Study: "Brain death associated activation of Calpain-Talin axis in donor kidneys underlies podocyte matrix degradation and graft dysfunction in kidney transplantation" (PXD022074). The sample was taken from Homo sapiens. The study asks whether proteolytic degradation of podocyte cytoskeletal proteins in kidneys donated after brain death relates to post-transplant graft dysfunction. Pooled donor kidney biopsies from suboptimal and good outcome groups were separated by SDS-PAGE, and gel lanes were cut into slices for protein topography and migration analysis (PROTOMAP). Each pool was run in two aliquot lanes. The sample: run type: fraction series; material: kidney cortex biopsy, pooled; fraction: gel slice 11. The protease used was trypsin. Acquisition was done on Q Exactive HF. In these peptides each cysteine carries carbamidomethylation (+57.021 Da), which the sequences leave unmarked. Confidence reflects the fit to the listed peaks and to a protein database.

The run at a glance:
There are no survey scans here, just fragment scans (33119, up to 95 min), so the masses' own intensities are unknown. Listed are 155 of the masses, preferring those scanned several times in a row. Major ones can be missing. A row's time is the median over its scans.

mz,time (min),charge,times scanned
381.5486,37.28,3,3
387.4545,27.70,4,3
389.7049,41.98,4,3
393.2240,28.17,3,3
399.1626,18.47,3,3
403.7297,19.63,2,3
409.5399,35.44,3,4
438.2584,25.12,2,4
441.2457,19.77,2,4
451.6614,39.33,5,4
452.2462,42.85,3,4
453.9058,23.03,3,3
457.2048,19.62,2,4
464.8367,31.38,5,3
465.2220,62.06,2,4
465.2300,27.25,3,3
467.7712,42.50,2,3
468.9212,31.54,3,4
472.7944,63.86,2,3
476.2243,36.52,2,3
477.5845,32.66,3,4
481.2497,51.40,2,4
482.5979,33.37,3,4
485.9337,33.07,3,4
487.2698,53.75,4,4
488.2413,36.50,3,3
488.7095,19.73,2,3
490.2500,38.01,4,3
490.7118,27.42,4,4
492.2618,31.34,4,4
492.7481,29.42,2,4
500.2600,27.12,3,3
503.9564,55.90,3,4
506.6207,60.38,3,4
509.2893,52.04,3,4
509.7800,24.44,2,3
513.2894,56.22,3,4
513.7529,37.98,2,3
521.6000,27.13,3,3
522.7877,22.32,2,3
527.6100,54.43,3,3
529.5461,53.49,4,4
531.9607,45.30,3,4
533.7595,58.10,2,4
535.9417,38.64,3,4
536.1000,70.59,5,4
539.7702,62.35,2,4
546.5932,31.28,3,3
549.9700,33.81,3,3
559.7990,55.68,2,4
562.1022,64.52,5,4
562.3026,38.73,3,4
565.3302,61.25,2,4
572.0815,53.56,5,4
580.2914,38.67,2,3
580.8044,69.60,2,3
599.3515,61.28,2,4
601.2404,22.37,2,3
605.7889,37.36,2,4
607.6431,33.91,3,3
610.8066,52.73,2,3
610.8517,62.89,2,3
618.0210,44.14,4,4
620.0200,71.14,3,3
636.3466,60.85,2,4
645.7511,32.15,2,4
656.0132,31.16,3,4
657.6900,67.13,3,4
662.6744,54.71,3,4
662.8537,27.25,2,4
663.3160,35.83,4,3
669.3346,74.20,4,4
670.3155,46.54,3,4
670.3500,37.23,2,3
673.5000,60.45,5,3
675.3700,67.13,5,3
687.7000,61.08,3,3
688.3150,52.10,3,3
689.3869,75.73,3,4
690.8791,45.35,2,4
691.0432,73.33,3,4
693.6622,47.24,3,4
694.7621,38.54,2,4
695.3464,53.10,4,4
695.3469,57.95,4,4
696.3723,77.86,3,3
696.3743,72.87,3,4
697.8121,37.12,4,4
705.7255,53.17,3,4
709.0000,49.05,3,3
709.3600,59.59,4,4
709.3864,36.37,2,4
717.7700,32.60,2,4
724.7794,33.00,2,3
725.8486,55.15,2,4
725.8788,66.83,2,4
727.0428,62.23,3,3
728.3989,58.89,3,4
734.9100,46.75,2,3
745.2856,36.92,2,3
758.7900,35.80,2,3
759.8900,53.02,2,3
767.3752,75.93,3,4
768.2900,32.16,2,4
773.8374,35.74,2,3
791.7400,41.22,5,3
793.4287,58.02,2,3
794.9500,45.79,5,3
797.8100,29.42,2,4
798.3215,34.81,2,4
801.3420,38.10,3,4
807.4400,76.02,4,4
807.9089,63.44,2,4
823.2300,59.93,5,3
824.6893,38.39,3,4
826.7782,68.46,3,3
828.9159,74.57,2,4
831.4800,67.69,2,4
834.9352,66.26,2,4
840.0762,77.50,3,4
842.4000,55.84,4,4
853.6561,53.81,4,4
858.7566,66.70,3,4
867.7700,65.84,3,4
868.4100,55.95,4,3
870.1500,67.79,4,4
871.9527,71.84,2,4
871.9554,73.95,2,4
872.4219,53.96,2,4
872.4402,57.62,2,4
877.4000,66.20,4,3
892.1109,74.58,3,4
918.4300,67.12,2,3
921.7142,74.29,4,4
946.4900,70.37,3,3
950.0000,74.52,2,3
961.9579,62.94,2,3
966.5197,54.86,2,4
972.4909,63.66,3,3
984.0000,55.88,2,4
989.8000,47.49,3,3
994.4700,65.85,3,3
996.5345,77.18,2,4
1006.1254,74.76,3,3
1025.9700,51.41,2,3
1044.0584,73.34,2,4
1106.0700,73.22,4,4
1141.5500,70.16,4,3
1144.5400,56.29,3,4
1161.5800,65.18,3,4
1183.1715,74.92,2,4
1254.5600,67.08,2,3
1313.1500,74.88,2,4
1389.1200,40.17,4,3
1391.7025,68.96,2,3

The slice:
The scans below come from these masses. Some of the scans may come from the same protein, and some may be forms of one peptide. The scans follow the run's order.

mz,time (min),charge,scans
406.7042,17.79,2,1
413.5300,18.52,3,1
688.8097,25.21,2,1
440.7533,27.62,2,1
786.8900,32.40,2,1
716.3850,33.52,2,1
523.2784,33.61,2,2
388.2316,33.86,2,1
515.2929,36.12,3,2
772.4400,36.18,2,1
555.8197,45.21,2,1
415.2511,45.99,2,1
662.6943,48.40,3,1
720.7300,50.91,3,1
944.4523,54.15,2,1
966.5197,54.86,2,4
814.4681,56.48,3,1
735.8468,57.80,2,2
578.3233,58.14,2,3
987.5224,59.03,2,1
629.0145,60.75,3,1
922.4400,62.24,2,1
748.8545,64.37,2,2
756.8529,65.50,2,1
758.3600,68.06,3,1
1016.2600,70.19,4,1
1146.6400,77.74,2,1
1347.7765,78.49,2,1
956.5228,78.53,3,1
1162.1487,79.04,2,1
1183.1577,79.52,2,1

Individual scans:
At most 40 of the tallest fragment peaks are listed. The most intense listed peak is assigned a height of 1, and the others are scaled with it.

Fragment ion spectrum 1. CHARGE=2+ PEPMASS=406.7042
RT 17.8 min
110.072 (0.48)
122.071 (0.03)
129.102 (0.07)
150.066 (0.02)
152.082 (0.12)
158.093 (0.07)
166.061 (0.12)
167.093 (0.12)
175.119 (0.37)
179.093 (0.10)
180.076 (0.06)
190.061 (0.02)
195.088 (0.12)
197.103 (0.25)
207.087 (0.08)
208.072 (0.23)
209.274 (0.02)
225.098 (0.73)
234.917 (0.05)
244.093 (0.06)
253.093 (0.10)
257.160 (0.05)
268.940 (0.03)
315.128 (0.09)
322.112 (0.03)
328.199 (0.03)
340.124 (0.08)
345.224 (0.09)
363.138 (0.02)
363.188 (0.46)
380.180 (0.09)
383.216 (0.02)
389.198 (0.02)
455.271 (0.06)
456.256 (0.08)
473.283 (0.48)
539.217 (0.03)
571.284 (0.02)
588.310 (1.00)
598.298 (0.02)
Best match: SHDQAVR, 99%
Peak identities: 110.072: imm(H); 158.093: y1-NH3; 175.119: y1; 197.103: a2; 207.087: b2-H2O; 225.098: b2; 244.093: int DQ; 253.093: int HD; 257.160: y2-NH3; 315.128: int DQA; 322.112: b3-H2O; 328.199: y3-NH3; 340.124: b3; 345.224: y3; 363.188: y6^2+; 455.271: y4-H2O; 456.256: y4-NH3; 473.283: y4; 539.217: b5; 571.284: y5-NH3; 588.310: y5

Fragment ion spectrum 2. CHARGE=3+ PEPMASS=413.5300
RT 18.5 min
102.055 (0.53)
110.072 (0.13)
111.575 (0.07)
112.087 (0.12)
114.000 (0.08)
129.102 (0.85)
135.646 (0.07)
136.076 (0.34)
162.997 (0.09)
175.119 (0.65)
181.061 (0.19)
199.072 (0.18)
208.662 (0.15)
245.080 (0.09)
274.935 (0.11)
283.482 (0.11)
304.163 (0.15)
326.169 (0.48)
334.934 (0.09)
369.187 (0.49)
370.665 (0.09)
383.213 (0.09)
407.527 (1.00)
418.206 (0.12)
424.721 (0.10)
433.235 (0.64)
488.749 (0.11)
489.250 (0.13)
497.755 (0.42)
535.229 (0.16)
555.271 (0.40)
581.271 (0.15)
Best match: EDEKRYNER, 99%
Peak identities: 102.055: a1; 112.087: imm(R-NH3); 136.076: imm(Y); 175.119: y1; 245.080: b2; 304.163: y2; 369.187: y5^2+; 407.527: precursor-H2O^3+; 418.206: y3; 424.721: y6-NH3^2+; 433.235: y6^2+; 488.749: y7-H2O^2+; 489.250: y7-NH3^2+; 497.755: y7^2+; 555.271: y8^2+; 581.271: y4

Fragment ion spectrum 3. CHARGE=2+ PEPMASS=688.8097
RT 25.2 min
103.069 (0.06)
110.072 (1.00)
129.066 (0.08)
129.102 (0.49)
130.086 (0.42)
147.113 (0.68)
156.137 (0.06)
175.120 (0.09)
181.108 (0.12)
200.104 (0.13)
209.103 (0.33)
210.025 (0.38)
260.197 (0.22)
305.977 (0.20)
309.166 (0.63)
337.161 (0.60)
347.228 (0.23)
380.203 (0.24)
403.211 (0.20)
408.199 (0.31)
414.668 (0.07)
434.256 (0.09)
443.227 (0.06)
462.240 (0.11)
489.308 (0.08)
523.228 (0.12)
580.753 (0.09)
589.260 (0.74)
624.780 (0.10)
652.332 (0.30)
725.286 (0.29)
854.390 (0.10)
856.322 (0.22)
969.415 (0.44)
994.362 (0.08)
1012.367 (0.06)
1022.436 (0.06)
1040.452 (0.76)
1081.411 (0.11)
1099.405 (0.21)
Best match: AGAHAN[Deamidated]SDMSSSLK, 99%
Peak identities: 110.072: imm(H); 129.066: b2; 129.102: y1-H2O; 130.086: y1-NH3; 147.113: y1; 181.108: int AH-CO; 200.104: b3; 209.103: int AH; 260.197: y2; 309.166: a4; 337.161: b4; 347.228: y3; 380.203: a5; 408.199: b5; 434.256: y4; 523.228: b6; 580.753: y11-NH3^2+; 589.260: y11^2+; 624.780: y12^2+; 652.332: y6; 725.286: b8; 854.390: y8; 856.322: b9; 969.415: y9; 1012.367: b11-H2O; 1022.436: y10-H2O; 1040.452: y10; 1099.405: b12-H2O

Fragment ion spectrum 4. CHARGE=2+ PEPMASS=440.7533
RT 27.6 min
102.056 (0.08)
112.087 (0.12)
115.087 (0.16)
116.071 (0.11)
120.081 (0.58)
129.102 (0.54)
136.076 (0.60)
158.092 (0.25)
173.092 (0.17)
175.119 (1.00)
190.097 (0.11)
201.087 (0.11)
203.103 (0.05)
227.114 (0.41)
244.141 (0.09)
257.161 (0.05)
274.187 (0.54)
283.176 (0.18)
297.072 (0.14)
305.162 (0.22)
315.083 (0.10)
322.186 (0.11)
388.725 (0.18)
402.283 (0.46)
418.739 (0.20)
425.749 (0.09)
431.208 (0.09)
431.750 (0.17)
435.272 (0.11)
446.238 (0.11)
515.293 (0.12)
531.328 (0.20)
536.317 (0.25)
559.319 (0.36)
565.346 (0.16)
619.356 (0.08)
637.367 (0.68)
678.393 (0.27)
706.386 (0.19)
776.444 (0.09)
Best match: SRTTLFR, 99%
Peak identities: 112.087: imm(R-NH3); 120.081: imm(F); 158.092: y1-NH3; 175.119: y1; 203.103: int TT; 227.114: b2-NH3; 244.141: b2; 305.162: y2-NH3; 322.186: y2; 388.725: y6-NH3^2+; 431.750: precursor-H2O^2+; 435.272: y3; 446.238: b4; 531.328: a5; 536.317: y4; 559.319: b5; 619.356: y5-H2O; 637.367: y5; 678.393: a6; 706.386: b6; 776.444: y6-NH3

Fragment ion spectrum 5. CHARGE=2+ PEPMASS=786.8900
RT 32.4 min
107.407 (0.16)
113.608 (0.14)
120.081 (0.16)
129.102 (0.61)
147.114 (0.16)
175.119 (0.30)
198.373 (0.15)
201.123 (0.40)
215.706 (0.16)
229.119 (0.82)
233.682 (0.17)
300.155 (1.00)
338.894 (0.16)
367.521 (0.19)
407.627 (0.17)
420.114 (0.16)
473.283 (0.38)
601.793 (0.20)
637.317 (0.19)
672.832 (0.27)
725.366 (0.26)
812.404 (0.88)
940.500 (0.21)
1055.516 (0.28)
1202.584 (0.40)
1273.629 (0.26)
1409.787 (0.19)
Best match: DLAAFDKSHDQAVR, 99%
Peak identities: 120.081: imm(F); 175.119: y1; 201.123: a2; 229.119: b2; 300.155: b3; 473.283: y4; 601.793: y10^2+; 637.317: y11^2+; 672.832: y12^2+; 725.366: y6; 812.404: y7; 940.500: y8; 1055.516: y9; 1202.584: y10; 1273.629: y11

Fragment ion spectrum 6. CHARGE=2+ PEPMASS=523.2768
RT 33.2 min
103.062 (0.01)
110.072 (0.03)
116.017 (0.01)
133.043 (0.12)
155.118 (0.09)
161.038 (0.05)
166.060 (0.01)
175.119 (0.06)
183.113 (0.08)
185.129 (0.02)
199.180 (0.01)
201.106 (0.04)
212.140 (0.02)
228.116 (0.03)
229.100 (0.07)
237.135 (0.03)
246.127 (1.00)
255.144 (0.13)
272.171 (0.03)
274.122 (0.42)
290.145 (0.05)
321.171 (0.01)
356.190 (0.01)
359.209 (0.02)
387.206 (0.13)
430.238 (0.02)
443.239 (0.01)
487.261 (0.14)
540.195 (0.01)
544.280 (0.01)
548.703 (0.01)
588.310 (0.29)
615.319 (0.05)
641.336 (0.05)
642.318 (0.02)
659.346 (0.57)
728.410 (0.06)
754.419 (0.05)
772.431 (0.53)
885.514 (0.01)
Best match: CLIATGGTPR, 99%
Peak identities: 133.043: a1; 175.119: y1; 185.129: int IA; 246.127: a2; 255.144: y2-NH3; 272.171: y2; 274.122: b2; 321.171: y7-H2O^2+; 356.190: y3-NH3; 359.209: a3; 387.206: b3; 430.238: y4; 487.261: y5; 588.310: y6; 641.336: y7-H2O; 642.318: y7-NH3; 659.346: y7; 754.419: y8-H2O; 772.431: y8; 885.514: y9

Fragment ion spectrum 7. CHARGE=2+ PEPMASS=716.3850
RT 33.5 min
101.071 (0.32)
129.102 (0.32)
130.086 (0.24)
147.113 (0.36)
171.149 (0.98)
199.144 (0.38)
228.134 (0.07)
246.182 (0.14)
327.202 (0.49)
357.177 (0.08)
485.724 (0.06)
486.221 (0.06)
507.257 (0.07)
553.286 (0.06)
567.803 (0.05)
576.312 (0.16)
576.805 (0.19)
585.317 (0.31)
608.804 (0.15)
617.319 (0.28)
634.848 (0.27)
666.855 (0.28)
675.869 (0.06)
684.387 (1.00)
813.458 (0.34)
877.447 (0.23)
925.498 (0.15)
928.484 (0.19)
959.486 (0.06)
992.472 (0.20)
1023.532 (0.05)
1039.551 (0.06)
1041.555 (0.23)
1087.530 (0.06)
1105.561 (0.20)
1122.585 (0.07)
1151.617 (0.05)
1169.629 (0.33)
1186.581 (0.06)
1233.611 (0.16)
Best match: VVQLDVRDNM[Oxidation]VK, 99%
Peak identities: 101.071: imm(Q); 129.102: y1-H2O; 130.086: y1-NH3; 147.113: y1; 171.149: a2; 199.144: b2; 228.134: int VQ; 246.182: y2; 327.202: b3; 357.177: int QLD; 507.257: y4; 553.286: y9^2+; 585.317: y10-CH4SO^2+; 608.804: y10-NH3^2+; 617.319: y10^2+; 634.848: y11-CH4SO^2+; 666.855: y11^2+; 684.387: precursor-CH4SO^2+; 813.458: y7-CH4SO; 877.447: y7; 925.498: b8; 928.484: y8-CH4SO; 992.472: y8; 1039.551: b9; 1105.561: y9; 1122.585: b10-CH4SO; 1169.629: y10-CH4SO; 1186.581: b10; 1233.611: y10

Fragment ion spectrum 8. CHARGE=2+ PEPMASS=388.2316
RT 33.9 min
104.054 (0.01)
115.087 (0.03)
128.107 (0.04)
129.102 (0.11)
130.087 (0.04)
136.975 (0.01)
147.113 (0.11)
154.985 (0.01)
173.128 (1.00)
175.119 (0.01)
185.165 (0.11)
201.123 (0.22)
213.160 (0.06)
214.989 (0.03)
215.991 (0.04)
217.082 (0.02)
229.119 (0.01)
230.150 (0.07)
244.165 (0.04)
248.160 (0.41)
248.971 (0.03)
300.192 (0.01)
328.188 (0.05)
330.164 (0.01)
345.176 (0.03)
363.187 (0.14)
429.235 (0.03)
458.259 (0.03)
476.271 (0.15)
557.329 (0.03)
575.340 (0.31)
Best match: SLVLDTK, 99%
Peak identities: 129.102: y1-H2O; 130.087: y1-NH3; 147.113: y1; 173.128: a2; 185.165: int LV-CO; 201.123: b2; 213.160: int LV; 217.082: int DT; 229.119: int LD; 230.150: y2-H2O; 248.160: y2; 300.192: b3; 328.188: int VLD; 330.164: int LDT; 345.176: y3-H2O; 363.187: y3; 429.235: int VLDT; 458.259: y4-H2O; 476.271: y4; 557.329: y5-H2O; 575.340: y5

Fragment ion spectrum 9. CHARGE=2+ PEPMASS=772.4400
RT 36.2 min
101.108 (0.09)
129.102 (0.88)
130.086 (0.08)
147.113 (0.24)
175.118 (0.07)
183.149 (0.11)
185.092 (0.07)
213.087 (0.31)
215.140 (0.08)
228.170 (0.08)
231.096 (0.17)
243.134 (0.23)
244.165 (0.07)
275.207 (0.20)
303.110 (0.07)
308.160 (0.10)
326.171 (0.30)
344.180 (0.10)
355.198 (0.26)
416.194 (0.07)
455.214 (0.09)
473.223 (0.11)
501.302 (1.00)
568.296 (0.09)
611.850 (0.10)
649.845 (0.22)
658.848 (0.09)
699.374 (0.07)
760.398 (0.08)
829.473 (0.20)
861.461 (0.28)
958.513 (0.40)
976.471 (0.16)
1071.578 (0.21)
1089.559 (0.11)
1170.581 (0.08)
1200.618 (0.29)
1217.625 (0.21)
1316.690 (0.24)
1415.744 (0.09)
Best match: KVVQLDVRDNMVK, 90%
Peak identities: 101.108: a1; 129.102: y1-H2O; 130.086: y1-NH3; 147.113: y1; 228.170: b2; 649.845: b11^2+; 658.848: y11^2+; 699.374: b12^2+; 861.461: y7; 976.471: y8; 1071.578: y9-H2O; 1089.559: y9; 1200.618: y10-NH3; 1217.625: y10; 1316.690: y11; 1415.744: y12
Probable co-eluting peptide: ETIEIETQVPEKK, 2+, precursor 772.41. Ions: 231.096: b2; 275.207: y2; 344.180: b3; 473.223: b4; 501.302: y4; 829.473: y7; 958.513: y8

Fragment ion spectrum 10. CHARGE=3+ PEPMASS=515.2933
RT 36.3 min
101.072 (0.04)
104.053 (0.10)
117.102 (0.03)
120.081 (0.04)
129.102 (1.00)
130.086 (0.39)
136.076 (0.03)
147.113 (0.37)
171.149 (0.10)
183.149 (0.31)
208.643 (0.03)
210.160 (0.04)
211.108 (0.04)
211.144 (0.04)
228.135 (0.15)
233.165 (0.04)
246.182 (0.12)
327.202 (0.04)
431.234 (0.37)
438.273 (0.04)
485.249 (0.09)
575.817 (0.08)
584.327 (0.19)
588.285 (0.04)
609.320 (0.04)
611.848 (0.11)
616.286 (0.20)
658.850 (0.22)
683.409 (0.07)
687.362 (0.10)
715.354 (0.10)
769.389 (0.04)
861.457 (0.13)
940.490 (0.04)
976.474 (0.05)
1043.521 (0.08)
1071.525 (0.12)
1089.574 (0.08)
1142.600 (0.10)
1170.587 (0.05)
The same neutral mass as scan 9, at another charge and at about the same time. Recurring here: scan 9's y1, y7, y9 and y11^2+.
Best match: KVVQLDVRDNMVK, 99%
Peak identities: 101.072: imm(Q); 104.053: imm(M); 129.102: y1-H2O; 130.086: y1-NH3; 147.113: y1; 210.160: b2-H2O; 211.144: b2-NH3; 228.135: int VQ; 246.182: y2; 327.202: int VVQ; 431.234: y7^2+; 438.273: b4-NH3; 485.249: int VRDN; 575.817: b10-NH3^2+; 584.327: b10^2+; 588.285: y5-H2O; 609.320: y10^2+; 658.850: y11^2+; 683.409: b6; 861.457: y7; 1089.574: y9

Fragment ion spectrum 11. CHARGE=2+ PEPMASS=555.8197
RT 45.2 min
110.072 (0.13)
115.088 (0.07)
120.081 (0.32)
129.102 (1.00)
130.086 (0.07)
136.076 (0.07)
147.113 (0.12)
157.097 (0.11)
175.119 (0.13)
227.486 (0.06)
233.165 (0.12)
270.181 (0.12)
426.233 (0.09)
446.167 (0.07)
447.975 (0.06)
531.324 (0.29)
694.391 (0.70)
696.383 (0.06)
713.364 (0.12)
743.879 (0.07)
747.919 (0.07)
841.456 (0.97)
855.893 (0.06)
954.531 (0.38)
Best match: GVIFYLRDK, 99%
Peak identities: 120.081: imm(F); 129.102: a2; 130.086: y1-NH3; 136.076: imm(Y); 147.113: y1; 157.097: b2; 270.181: b3; 531.324: y4; 694.391: y5; 841.456: y6; 954.531: y7

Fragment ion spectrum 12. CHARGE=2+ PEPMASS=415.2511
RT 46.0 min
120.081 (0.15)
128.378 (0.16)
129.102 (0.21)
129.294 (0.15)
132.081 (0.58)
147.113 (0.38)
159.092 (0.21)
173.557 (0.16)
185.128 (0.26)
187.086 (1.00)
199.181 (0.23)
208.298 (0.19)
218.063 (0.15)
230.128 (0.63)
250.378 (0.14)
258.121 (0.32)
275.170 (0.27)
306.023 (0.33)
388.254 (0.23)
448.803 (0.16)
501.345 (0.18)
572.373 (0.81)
Best match: AWALLQK, 99%
Peak identities: 129.102: y1-H2O; 147.113: y1; 159.092: imm(W); 185.128: int AL; 230.128: a2; 258.121: b2; 275.170: y2; 388.254: y3; 501.345: y4; 572.373: y5

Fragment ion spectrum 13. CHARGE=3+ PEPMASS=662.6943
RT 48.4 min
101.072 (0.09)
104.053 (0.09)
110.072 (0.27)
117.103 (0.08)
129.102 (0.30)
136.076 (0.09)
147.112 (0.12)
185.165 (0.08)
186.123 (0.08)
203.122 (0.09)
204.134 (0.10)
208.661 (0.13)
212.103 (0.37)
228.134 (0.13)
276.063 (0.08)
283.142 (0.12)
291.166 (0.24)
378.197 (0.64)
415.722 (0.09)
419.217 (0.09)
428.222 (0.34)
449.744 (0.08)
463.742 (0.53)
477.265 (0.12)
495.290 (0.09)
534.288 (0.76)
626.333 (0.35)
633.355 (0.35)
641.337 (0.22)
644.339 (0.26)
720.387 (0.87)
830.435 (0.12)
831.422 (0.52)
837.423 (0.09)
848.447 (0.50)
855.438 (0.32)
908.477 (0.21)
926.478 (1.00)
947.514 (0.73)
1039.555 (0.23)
Best match: EGVKVMPNAIVQSVGVSSGK, 99%
Peak identities: 101.072: imm(Q); 104.053: imm(M); 129.102: y1-H2O; 147.112: y1; 186.123: y2-H2O; 204.134: y2; 212.103: int PN; 228.134: int VQ; 283.142: int PNA; 291.166: y3; 378.197: y4; 415.722: y9-H2O^2+; 419.217: b8-H2O^2+; 428.222: b8^2+; 463.742: b9^2+; 477.265: y5; 495.290: b5-H2O; 534.288: y6; 626.333: b6-H2O; 633.355: y7; 644.339: b6; 720.387: y8; 830.435: y9-H2O; 831.422: y9-NH3; 837.423: b8-H2O; 848.447: y9; 855.438: b8; 926.478: b9; 947.514: y10; 1039.555: b10

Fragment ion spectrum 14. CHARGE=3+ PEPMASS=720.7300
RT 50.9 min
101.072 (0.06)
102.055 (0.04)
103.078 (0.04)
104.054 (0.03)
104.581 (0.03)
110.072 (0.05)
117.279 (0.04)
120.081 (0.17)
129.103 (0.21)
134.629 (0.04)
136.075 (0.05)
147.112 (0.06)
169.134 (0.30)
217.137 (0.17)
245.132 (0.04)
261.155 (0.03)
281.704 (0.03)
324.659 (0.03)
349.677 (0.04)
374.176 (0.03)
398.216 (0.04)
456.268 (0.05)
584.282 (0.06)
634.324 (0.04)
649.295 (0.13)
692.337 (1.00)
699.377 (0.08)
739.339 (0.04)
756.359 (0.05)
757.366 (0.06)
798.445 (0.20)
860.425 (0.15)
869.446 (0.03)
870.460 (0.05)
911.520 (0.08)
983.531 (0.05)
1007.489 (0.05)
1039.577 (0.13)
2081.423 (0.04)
Best match: ARALGTEVIQLFPEKGNMGK via the M+1 peak, 90%
Peak identities: 101.072: imm(Q); 102.055: imm(E); 104.054: imm(M); 120.081: imm(F); 129.103: y1-H2O; 147.112: y1; 456.268: b9^2+; 634.324: y6; 699.377: b7; 798.445: b8; 860.425: y8; 911.520: b9; 1007.489: y9; 1039.577: b10

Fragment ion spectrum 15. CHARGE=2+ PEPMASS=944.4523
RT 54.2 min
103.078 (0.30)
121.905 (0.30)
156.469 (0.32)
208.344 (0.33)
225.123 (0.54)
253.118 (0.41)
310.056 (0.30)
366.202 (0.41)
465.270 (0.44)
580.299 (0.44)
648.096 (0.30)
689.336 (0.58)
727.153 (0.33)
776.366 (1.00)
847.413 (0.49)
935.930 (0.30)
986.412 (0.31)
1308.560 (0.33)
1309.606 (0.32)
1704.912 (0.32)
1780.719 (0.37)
Best match: [Delta:H(2)C(2)]-PEIVDTCSLASPASVCR, 40%
Peak identities: 225.123: a2; 253.118: b2; 366.202: b3; 465.270: b4; 580.299: b5; 689.336: y6; 776.366: y7; 847.413: y8; 935.930: precursor-NH3^2+

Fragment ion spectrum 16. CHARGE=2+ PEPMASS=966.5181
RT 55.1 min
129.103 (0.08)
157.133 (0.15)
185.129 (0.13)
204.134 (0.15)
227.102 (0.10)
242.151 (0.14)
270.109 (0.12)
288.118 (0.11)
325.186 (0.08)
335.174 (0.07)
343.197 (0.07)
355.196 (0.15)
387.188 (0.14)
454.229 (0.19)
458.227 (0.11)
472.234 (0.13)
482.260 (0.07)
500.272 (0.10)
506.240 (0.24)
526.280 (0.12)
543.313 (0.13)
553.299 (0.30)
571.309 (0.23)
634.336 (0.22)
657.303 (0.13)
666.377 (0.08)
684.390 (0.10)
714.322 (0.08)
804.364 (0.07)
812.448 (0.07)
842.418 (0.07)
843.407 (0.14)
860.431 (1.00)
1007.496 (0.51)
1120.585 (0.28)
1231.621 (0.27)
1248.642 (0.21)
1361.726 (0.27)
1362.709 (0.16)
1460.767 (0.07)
Best match: ALGTEVIQLFPEKGNMGK, 99%
Peak identities: 129.103: y1-H2O; 157.133: a2; 185.129: b2; 204.134: y2; 227.102: int PE; 242.151: b3; 270.109: int GTE-H2O; 288.118: int GTE; 325.186: b4-H2O; 335.174: y3; 343.197: b4; 355.196: int PEK; 387.188: int GTEV; 454.229: b5-H2O; 472.234: b5; 506.240: y5; 543.313: a6; 553.299: b6-H2O; 571.309: b6; 634.336: y6; 657.303: int PEKGNM; 666.377: b7-H2O; 684.390: b7; 812.448: b8; 842.418: y8-H2O; 843.407: y8-NH3; 860.431: y8; 1007.496: y9; 1120.585: y10; 1231.621: y11-NH3; 1248.642: y11; 1361.726: y12

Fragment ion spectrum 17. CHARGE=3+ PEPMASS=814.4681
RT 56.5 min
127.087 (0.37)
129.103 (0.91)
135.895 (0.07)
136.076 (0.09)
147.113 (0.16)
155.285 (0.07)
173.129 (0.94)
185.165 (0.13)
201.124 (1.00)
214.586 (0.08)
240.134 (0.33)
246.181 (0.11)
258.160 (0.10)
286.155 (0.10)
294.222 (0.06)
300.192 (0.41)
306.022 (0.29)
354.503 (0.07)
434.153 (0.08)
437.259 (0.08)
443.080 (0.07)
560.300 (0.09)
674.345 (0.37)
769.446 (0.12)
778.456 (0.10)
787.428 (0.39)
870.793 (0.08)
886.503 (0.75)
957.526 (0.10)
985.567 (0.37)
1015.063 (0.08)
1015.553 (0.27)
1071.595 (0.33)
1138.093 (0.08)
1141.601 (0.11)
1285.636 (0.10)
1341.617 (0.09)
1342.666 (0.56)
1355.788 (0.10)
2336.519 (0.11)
Compared with scan 8, this peptide measures about 1665.93 Da heavier. The peaks in common include scan 8's b2, b3 and y1.
Best match: SLVLDTKDLTIEKVVINGQEVK, 99%
Peak identities: 129.103: y1-H2O; 147.113: y1; 173.129: a2; 201.124: b2; 246.181: y2; 300.192: b3; 560.300: y5; 674.345: y6; 769.446: b14-H2O^2+; 778.456: b14^2+; 787.428: y7; 886.503: y8; 985.567: b9; 1015.063: y18^2+; 1071.595: y19^2+; 1355.788: y12

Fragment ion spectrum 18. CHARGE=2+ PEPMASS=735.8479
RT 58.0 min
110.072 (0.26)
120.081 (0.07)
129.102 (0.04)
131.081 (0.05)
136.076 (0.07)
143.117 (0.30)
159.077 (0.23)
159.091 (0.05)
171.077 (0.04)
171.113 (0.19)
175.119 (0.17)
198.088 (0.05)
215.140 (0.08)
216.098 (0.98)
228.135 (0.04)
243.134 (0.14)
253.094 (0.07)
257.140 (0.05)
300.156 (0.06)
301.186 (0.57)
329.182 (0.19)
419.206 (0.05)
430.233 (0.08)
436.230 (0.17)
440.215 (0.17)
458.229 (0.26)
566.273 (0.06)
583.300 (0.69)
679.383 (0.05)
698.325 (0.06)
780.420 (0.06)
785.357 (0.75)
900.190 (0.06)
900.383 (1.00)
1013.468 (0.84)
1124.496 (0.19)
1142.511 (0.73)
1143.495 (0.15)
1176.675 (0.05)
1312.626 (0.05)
Best match: TGGLEIDSDFGGFR, 99%
Peak identities: 120.081: imm(F); 131.081: a2; 143.117: int GL-CO; 159.077: b2; 171.113: int GL; 175.119: y1; 198.088: b3-H2O; 215.140: int LE-CO; 216.098: b3; 228.135: int GGL; 243.134: int LE; 300.156: int GLE; 301.186: a4; 329.182: b4; 419.206: y4-NH3; 430.233: a5; 436.230: y4; 440.215: b5-H2O; 458.229: b5; 566.273: y5-NH3; 583.300: y5; 698.325: y6; 785.357: y7; 900.383: y8; 1013.468: y9; 1124.496: y10-H2O; 1142.511: y10; 1312.626: y12

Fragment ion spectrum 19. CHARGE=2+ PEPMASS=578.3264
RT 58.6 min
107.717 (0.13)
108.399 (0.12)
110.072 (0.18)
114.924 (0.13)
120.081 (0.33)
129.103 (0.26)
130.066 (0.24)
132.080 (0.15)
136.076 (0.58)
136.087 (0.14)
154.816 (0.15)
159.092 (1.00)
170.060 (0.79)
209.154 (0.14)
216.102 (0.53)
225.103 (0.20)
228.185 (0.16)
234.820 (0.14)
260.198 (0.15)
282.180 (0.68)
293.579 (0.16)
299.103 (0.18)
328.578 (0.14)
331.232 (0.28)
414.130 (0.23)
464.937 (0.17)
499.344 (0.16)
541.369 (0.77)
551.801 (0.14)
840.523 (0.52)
Best match: WEDAIPLALK, 90%
Peak identities: 129.103: y1-H2O; 159.092: imm(W); 260.198: y2; 282.180: int AIP; 331.232: y3; 541.369: y5; 840.523: y8

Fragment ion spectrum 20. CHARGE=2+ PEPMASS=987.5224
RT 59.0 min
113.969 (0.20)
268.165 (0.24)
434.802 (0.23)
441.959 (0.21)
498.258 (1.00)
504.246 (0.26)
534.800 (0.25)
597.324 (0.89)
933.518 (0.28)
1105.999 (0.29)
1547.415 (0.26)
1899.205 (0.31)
Best match: [Delta:H(2)C(2)]-ALGTEVIQLFPEKGNM[Oxidation]GK, 40%
Peak identities: 268.165: b3; 498.258: b5; 597.324: b6

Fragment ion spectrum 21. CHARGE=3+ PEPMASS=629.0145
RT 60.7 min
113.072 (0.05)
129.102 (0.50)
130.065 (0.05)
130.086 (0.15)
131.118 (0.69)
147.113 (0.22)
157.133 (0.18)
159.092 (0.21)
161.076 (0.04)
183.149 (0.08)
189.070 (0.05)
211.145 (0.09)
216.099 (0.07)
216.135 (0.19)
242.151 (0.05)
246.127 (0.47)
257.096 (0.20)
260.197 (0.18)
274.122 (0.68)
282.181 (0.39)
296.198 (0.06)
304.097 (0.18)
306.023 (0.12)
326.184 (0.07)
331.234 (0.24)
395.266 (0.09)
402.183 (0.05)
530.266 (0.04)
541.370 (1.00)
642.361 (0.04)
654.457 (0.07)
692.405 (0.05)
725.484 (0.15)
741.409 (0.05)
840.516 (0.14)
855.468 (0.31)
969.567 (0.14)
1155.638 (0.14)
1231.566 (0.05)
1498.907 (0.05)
Against scan 19, this peptide measures about 729.38 Da heavier. Recurring here: scan 19's y2, y3, y5 and y8.
Best match: LCIQSKWEDAIPLALK, 99%
Peak identities: 129.102: y1-H2O; 130.086: y1-NH3; 147.113: y1; 159.092: imm(W); 183.149: int IP-CO; 211.145: int IP; 216.099: int QS; 216.135: int SK; 242.151: int IQ; 246.127: a2; 260.197: y2; 274.122: b2; 282.181: int AIP; 331.234: y3; 395.266: int AIPL; 402.183: int CIQ; 541.370: y5; 642.361: y11^2+; 654.457: y6; 725.484: y7; 741.409: y13-NH3^2+; 840.516: y8; 969.567: y9; 1155.638: y10; 1231.566: b10

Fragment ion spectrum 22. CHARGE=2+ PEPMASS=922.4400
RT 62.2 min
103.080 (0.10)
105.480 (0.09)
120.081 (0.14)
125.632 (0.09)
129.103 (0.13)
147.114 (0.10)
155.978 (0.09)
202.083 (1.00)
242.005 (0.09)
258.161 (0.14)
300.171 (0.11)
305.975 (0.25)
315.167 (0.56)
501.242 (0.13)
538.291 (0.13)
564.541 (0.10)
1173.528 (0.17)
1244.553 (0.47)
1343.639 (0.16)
Best match: no reliable match

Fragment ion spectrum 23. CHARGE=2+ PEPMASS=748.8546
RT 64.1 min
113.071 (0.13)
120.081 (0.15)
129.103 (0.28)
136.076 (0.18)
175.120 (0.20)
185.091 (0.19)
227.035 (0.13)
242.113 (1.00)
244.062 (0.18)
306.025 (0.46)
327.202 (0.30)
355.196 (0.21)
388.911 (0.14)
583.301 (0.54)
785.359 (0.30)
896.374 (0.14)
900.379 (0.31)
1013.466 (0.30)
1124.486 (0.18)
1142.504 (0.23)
Compared with scan 18, this peptide measures about 26.01 Da heavier. Shared peaks include scan 18's y1, y5, y7, y8, y9 and y10. Shifted by that mass: that scan's b2 to 185.091, b3 to 242.113, b4 to 355.196.
Best match: [Delta:H(2)C(2)]-TGGLEIDSDFGGFR, 85%
Peak identities: 120.081: imm(F); 175.120: y1; 185.091: b2; 242.113: b3; 327.202: a4; 355.196: b4; 583.301: y5; 785.359: y7; 900.379: y8; 1013.466: y9; 1124.486: y10-H2O; 1142.504: y10

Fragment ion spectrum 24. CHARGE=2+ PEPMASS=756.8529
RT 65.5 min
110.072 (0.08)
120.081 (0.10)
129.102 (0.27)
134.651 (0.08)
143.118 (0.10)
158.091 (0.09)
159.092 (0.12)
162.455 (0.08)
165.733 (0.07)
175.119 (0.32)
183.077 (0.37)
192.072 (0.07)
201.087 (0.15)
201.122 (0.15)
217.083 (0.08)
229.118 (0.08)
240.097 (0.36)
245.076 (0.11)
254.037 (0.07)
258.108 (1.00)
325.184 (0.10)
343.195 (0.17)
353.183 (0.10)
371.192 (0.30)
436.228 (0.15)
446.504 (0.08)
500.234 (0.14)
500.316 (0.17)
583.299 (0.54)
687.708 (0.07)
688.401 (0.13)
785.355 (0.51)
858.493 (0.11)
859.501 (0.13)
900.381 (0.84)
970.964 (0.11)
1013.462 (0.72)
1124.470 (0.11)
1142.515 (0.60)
Against scan 18, the neutral mass is about 42.01 Da heavier. Recurring here: scan 18's y1, y4, y5, y7, y8, y9 and y10. Moved by the same mass: scan 18's b2 to 201.087, b3 to 258.108, b4 to 371.192, b5 to 500.234.
Best match: [Acetyl]-TGGLEIDSDFGGFR, 85%
Peak identities: 120.081: imm(F); 158.091: y1-NH3; 175.119: y1; 183.077: b2-H2O; 201.087: b2; 201.122: int ID-CO; 229.118: int ID; 240.097: b3-H2O; 258.108: b3; 343.195: a4; 353.183: b4-H2O; 371.192: b4; 436.228: y4; 500.234: b5; 583.299: y5; 785.355: y7; 900.381: y8; 1013.462: y9; 1142.515: y10

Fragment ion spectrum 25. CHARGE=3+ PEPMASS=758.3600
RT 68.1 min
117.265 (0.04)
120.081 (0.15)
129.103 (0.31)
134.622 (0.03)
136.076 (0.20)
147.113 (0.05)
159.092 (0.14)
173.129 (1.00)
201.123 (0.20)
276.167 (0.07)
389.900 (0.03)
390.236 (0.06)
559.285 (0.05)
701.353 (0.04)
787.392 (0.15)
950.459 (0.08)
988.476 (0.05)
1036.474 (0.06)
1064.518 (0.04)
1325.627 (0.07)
Best match: SITTDDWKDFLYSYFKDK via the M+1 peak, 90%
Peak identities: 120.081: imm(F); 129.103: y1-H2O; 136.076: imm(Y); 147.113: y1; 159.092: imm(W); 173.129: a2; 201.123: b2; 390.236: y3; 787.392: y6; 950.459: y7; 1036.474: y16^2+; 1325.627: y10

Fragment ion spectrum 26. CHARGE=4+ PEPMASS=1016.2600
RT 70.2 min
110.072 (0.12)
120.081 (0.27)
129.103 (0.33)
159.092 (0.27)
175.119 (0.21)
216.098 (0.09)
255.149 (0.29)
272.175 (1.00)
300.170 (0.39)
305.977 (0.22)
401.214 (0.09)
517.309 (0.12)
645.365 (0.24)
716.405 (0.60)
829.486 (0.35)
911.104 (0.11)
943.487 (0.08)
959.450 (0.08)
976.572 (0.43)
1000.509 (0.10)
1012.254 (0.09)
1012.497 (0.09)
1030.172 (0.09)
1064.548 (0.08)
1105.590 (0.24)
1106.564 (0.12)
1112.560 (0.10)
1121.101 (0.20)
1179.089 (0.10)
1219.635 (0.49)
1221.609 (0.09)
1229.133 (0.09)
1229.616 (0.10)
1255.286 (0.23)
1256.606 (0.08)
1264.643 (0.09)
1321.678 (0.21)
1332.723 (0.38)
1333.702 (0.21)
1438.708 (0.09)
Best match: WITAKEDDLNSFNATDLKDLSSHQLNEFLAQTLQR, 99%
Peak identities: 110.072: imm(H); 120.081: imm(F); 159.092: imm(W); 175.119: y1; 272.175: a2; 300.170: b2; 401.214: b3; 517.309: y4; 645.365: y5; 716.405: y6; 829.486: y7; 959.450: b8; 976.572: y8; 1000.509: y17^2+; 1064.548: y18^2+; 1105.590: y9; 1121.101: y19^2+; 1219.635: y10; 1229.133: y21^2+; 1264.643: y22^2+; 1321.678: y23^2+; 1332.723: y11; 1438.708: y25^2+

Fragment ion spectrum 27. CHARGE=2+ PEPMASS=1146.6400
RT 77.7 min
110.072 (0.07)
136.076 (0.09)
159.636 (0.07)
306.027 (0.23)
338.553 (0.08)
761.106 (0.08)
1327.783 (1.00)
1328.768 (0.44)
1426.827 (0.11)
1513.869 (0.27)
Best match: LTYTAEVSVPKELVALMSAIR via the M+1 peak, 60%
Peak identities: 136.076: imm(Y); 1327.783: y12; 1426.827: y13; 1513.869: y14

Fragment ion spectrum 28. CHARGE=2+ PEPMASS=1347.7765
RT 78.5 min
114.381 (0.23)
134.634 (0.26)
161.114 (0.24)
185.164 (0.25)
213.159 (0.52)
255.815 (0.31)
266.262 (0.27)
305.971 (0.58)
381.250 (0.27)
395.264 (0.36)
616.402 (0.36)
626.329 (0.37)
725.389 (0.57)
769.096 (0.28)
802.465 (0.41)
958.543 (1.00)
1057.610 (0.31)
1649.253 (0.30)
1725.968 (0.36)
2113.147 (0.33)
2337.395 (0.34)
Best match: VLLSVACILAQEQLVVGVADKDLLK, 90%
Peak identities: 185.164: a2; 213.159: b2; 395.264: b4-H2O; 616.402: y5; 802.465: y7; 958.543: y9; 1057.610: y10; 1725.968: y16

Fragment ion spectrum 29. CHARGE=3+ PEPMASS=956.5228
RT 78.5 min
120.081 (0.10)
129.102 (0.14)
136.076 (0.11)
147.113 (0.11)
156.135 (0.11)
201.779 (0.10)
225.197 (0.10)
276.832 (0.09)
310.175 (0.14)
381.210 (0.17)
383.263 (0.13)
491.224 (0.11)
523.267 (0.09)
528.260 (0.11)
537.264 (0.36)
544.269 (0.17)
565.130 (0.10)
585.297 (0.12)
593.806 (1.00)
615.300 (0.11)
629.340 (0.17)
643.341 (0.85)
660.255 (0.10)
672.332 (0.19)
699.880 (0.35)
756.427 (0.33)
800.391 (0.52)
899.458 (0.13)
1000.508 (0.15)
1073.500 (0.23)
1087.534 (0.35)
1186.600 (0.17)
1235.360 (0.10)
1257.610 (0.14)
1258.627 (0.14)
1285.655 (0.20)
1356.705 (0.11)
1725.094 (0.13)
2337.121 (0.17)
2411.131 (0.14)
Best match: SGASGGKIDNSVLVLIVGLSTVGAGAYAYK, 90%
Peak identities: 129.102: y1-H2O; 136.076: imm(Y); 147.113: y1; 310.175: y2; 381.210: y3; 383.263: int LIVG; 528.260: b12-H2O^2+; 537.264: b12^2+; 544.269: y4; 585.297: b13-NH3^2+; 593.806: b13^2+; 643.341: b14^2+; 672.332: y6; 699.880: b15^2+; 756.427: b16^2+; 800.391: y8; 899.458: y9; 1000.508: y10; 1087.534: y11; 1186.600: b13; 1285.655: b14; 1356.705: y14

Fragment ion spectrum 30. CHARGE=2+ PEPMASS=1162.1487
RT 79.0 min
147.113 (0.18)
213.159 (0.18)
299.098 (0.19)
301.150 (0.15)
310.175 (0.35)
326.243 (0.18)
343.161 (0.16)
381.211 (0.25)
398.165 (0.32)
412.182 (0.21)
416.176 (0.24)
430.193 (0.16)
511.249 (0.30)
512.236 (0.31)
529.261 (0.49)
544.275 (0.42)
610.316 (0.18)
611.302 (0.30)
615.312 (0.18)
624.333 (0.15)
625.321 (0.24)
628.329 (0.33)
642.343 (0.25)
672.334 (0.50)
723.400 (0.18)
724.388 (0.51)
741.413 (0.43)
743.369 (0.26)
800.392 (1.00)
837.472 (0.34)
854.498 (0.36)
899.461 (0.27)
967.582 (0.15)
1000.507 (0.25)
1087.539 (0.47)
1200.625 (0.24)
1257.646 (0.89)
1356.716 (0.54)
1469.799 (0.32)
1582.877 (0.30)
Relative to scan 29, the neutral mass is about 544.26 Da lighter. The peaks in common include scan 29's y3, y4, y6, y8, y9, y10, y11 and y14. Moved by the same mass: that scan's b13 to 642.343 (b6 here).
Best match: IDNSVLVLIVGLSTVGAGAYAYK, 99%
Peak identities: 147.113: y1; 213.159: int VL; 301.150: int NSV; 310.175: y2; 326.243: int LVL; 343.161: b3; 381.211: y3; 412.182: b4-H2O; 416.176: int DNSV; 430.193: b4; 511.249: b5-H2O; 512.236: b5-NH3; 529.261: b5; 544.275: y4; 615.312: y5; 624.333: b6-H2O; 625.321: b6-NH3; 642.343: b6; 672.334: y6; 723.400: b7-H2O; 724.388: b7-NH3; 741.413: b7; 743.369: y7; 800.392: y8; 837.472: b8-NH3; 854.498: b8; 899.461: y9; 967.582: b9; 1000.507: y10; 1087.539: y11; 1200.625: y12; 1257.646: y13; 1356.716: y14; 1469.799: y15; 1582.877: y16

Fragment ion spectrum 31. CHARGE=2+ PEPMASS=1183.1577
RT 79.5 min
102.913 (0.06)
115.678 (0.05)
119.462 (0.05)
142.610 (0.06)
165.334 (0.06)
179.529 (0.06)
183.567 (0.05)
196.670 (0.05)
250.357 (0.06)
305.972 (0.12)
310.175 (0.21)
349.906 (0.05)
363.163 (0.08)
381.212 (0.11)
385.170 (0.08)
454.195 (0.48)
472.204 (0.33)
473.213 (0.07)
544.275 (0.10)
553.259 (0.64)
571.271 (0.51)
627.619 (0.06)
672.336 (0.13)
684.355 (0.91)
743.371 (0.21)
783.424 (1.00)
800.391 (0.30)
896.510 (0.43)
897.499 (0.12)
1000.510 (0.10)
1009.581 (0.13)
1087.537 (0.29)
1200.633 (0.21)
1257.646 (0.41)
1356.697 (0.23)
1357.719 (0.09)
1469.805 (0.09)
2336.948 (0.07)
Relative to scan 30, this peptide measures about 42.02 Da heavier. Recurring here: that scan's y7, y8, y10, y11, y12, y13, y14 and y15. Moved by the same mass: scan 30's b3 to 385.170, b4 to 472.204, b5 to 571.271, b6 to 684.355, b7 to 783.424.
Best match: [Acetyl]-IDNSVLVLIVGLSTVGAGAYAYK, 90%
Peak identities: 310.175: y2; 363.163: int AGAY; 381.212: y3; 385.170: b3; 454.195: b4-H2O; 472.204: b4; 544.275: y4; 553.259: b5-H2O; 571.271: b5; 672.336: y6; 684.355: b6; 743.371: y7; 783.424: b7; 800.391: y8; 896.510: b8; 1000.510: y10; 1009.581: b9; 1087.537: y11; 1200.633: y12; 1257.646: y13; 1356.697: y14; 1469.805: y15

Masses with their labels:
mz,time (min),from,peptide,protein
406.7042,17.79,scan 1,SHDQAVR,LTA4H
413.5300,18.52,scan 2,EDEKRYNER,AIFM1
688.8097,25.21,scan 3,AGAHAN[Deamidated]SDMSSSLK,SLC23A1
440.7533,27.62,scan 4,SRTTLFR,AIFM1
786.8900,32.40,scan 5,DLAAFDKSHDQAVR,LTA4H
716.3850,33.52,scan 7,VVQLDVRDNM[Oxidation]VK,AIFM1
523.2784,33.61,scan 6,CLIATGGTPR,AIFM1
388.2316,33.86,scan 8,SLVLDTK,LTA4H
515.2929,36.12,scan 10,KVVQLDVRDNMVK,AIFM1
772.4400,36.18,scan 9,KVVQLDVRDNMVK,AIFM1
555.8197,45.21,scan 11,GVIFYLRDK,AIFM1
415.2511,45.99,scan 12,AWALLQK,COASY
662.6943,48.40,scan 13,EGVKVMPNAIVQSVGVSSGK,AIFM1
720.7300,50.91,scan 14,ARALGTEVIQLFPEKGNMGK via the M+1 peak,AIFM1
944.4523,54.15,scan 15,[Delta:H(2)C(2)]-PEIVDTCSLASPASVCR (only a guess),"LTA4H, if the peptide is right"
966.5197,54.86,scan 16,ALGTEVIQLFPEKGNMGK,AIFM1
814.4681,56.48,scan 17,SLVLDTKDLTIEKVVINGQEVK,LTA4H
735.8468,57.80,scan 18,TGGLEIDSDFGGFR,AIFM1
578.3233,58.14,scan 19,WEDAIPLALK,LTA4H
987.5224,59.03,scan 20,[Delta:H(2)C(2)]-ALGTEVIQLFPEKGNM[Oxidation]GK (only a guess),"AIFM1, if the peptide is right"
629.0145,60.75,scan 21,LCIQSKWEDAIPLALK,LTA4H
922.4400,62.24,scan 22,unassigned,-
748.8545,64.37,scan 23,[Delta:H(2)C(2)]-TGGLEIDSDFGGFR,AIFM1
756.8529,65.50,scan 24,[Acetyl]-TGGLEIDSDFGGFR,AIFM1
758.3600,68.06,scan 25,SITTDDWKDFLYSYFKDK via the M+1 peak,LTA4H
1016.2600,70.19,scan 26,WITAKEDDLNSFNATDLKDLSSHQLNEFLAQTLQR,LTA4H
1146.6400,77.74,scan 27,LTYTAEVSVPKELVALMSAIR via the M+1 peak (uncertain),"LTA4H, if the peptide is right"
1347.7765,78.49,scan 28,VLLSVACILAQEQLVVGVADKDLLK,COASY
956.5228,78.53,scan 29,SGASGGKIDNSVLVLIVGLSTVGAGAYAYK,AIFM1
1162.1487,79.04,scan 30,IDNSVLVLIVGLSTVGAGAYAYK,AIFM1
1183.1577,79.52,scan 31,[Acetyl]-IDNSVLVLIVGLSTVGAGAYAYK,AIFM1

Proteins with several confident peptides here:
- Scans 1, 5, 8, 17, 19, 21, 25 and 26: 8 peptides of Leukotriene A-4 hydrolase (LTA4H, P09960). These scans cover residues 52-73, 419-436, 476-510, 542-557 and 574-587 of its 611 residues. Scans 15 and 27 may belong here too.
- Scans 2, 4, 6, 7, 9, 10, 11, 13, 14, 16, 18, 23, 24, 29, 30 and 31: 12 peptides of Apoptosis-inducing factor 1, mitochondrial (AIFM1, O95831). These scans cover residues 57-86, 90-98, 232-244, 256-265, 279-285, 323-342, 359-378, 409-422 and 563-571 of its 613 residues. Scan 20 may belong here too.
- Scans 12 and 28: 2 peptides of Bifunctional coenzyme A synthase (COASY, Q13057). These scans cover residues 209-233 and 548-554 of its 564 residues.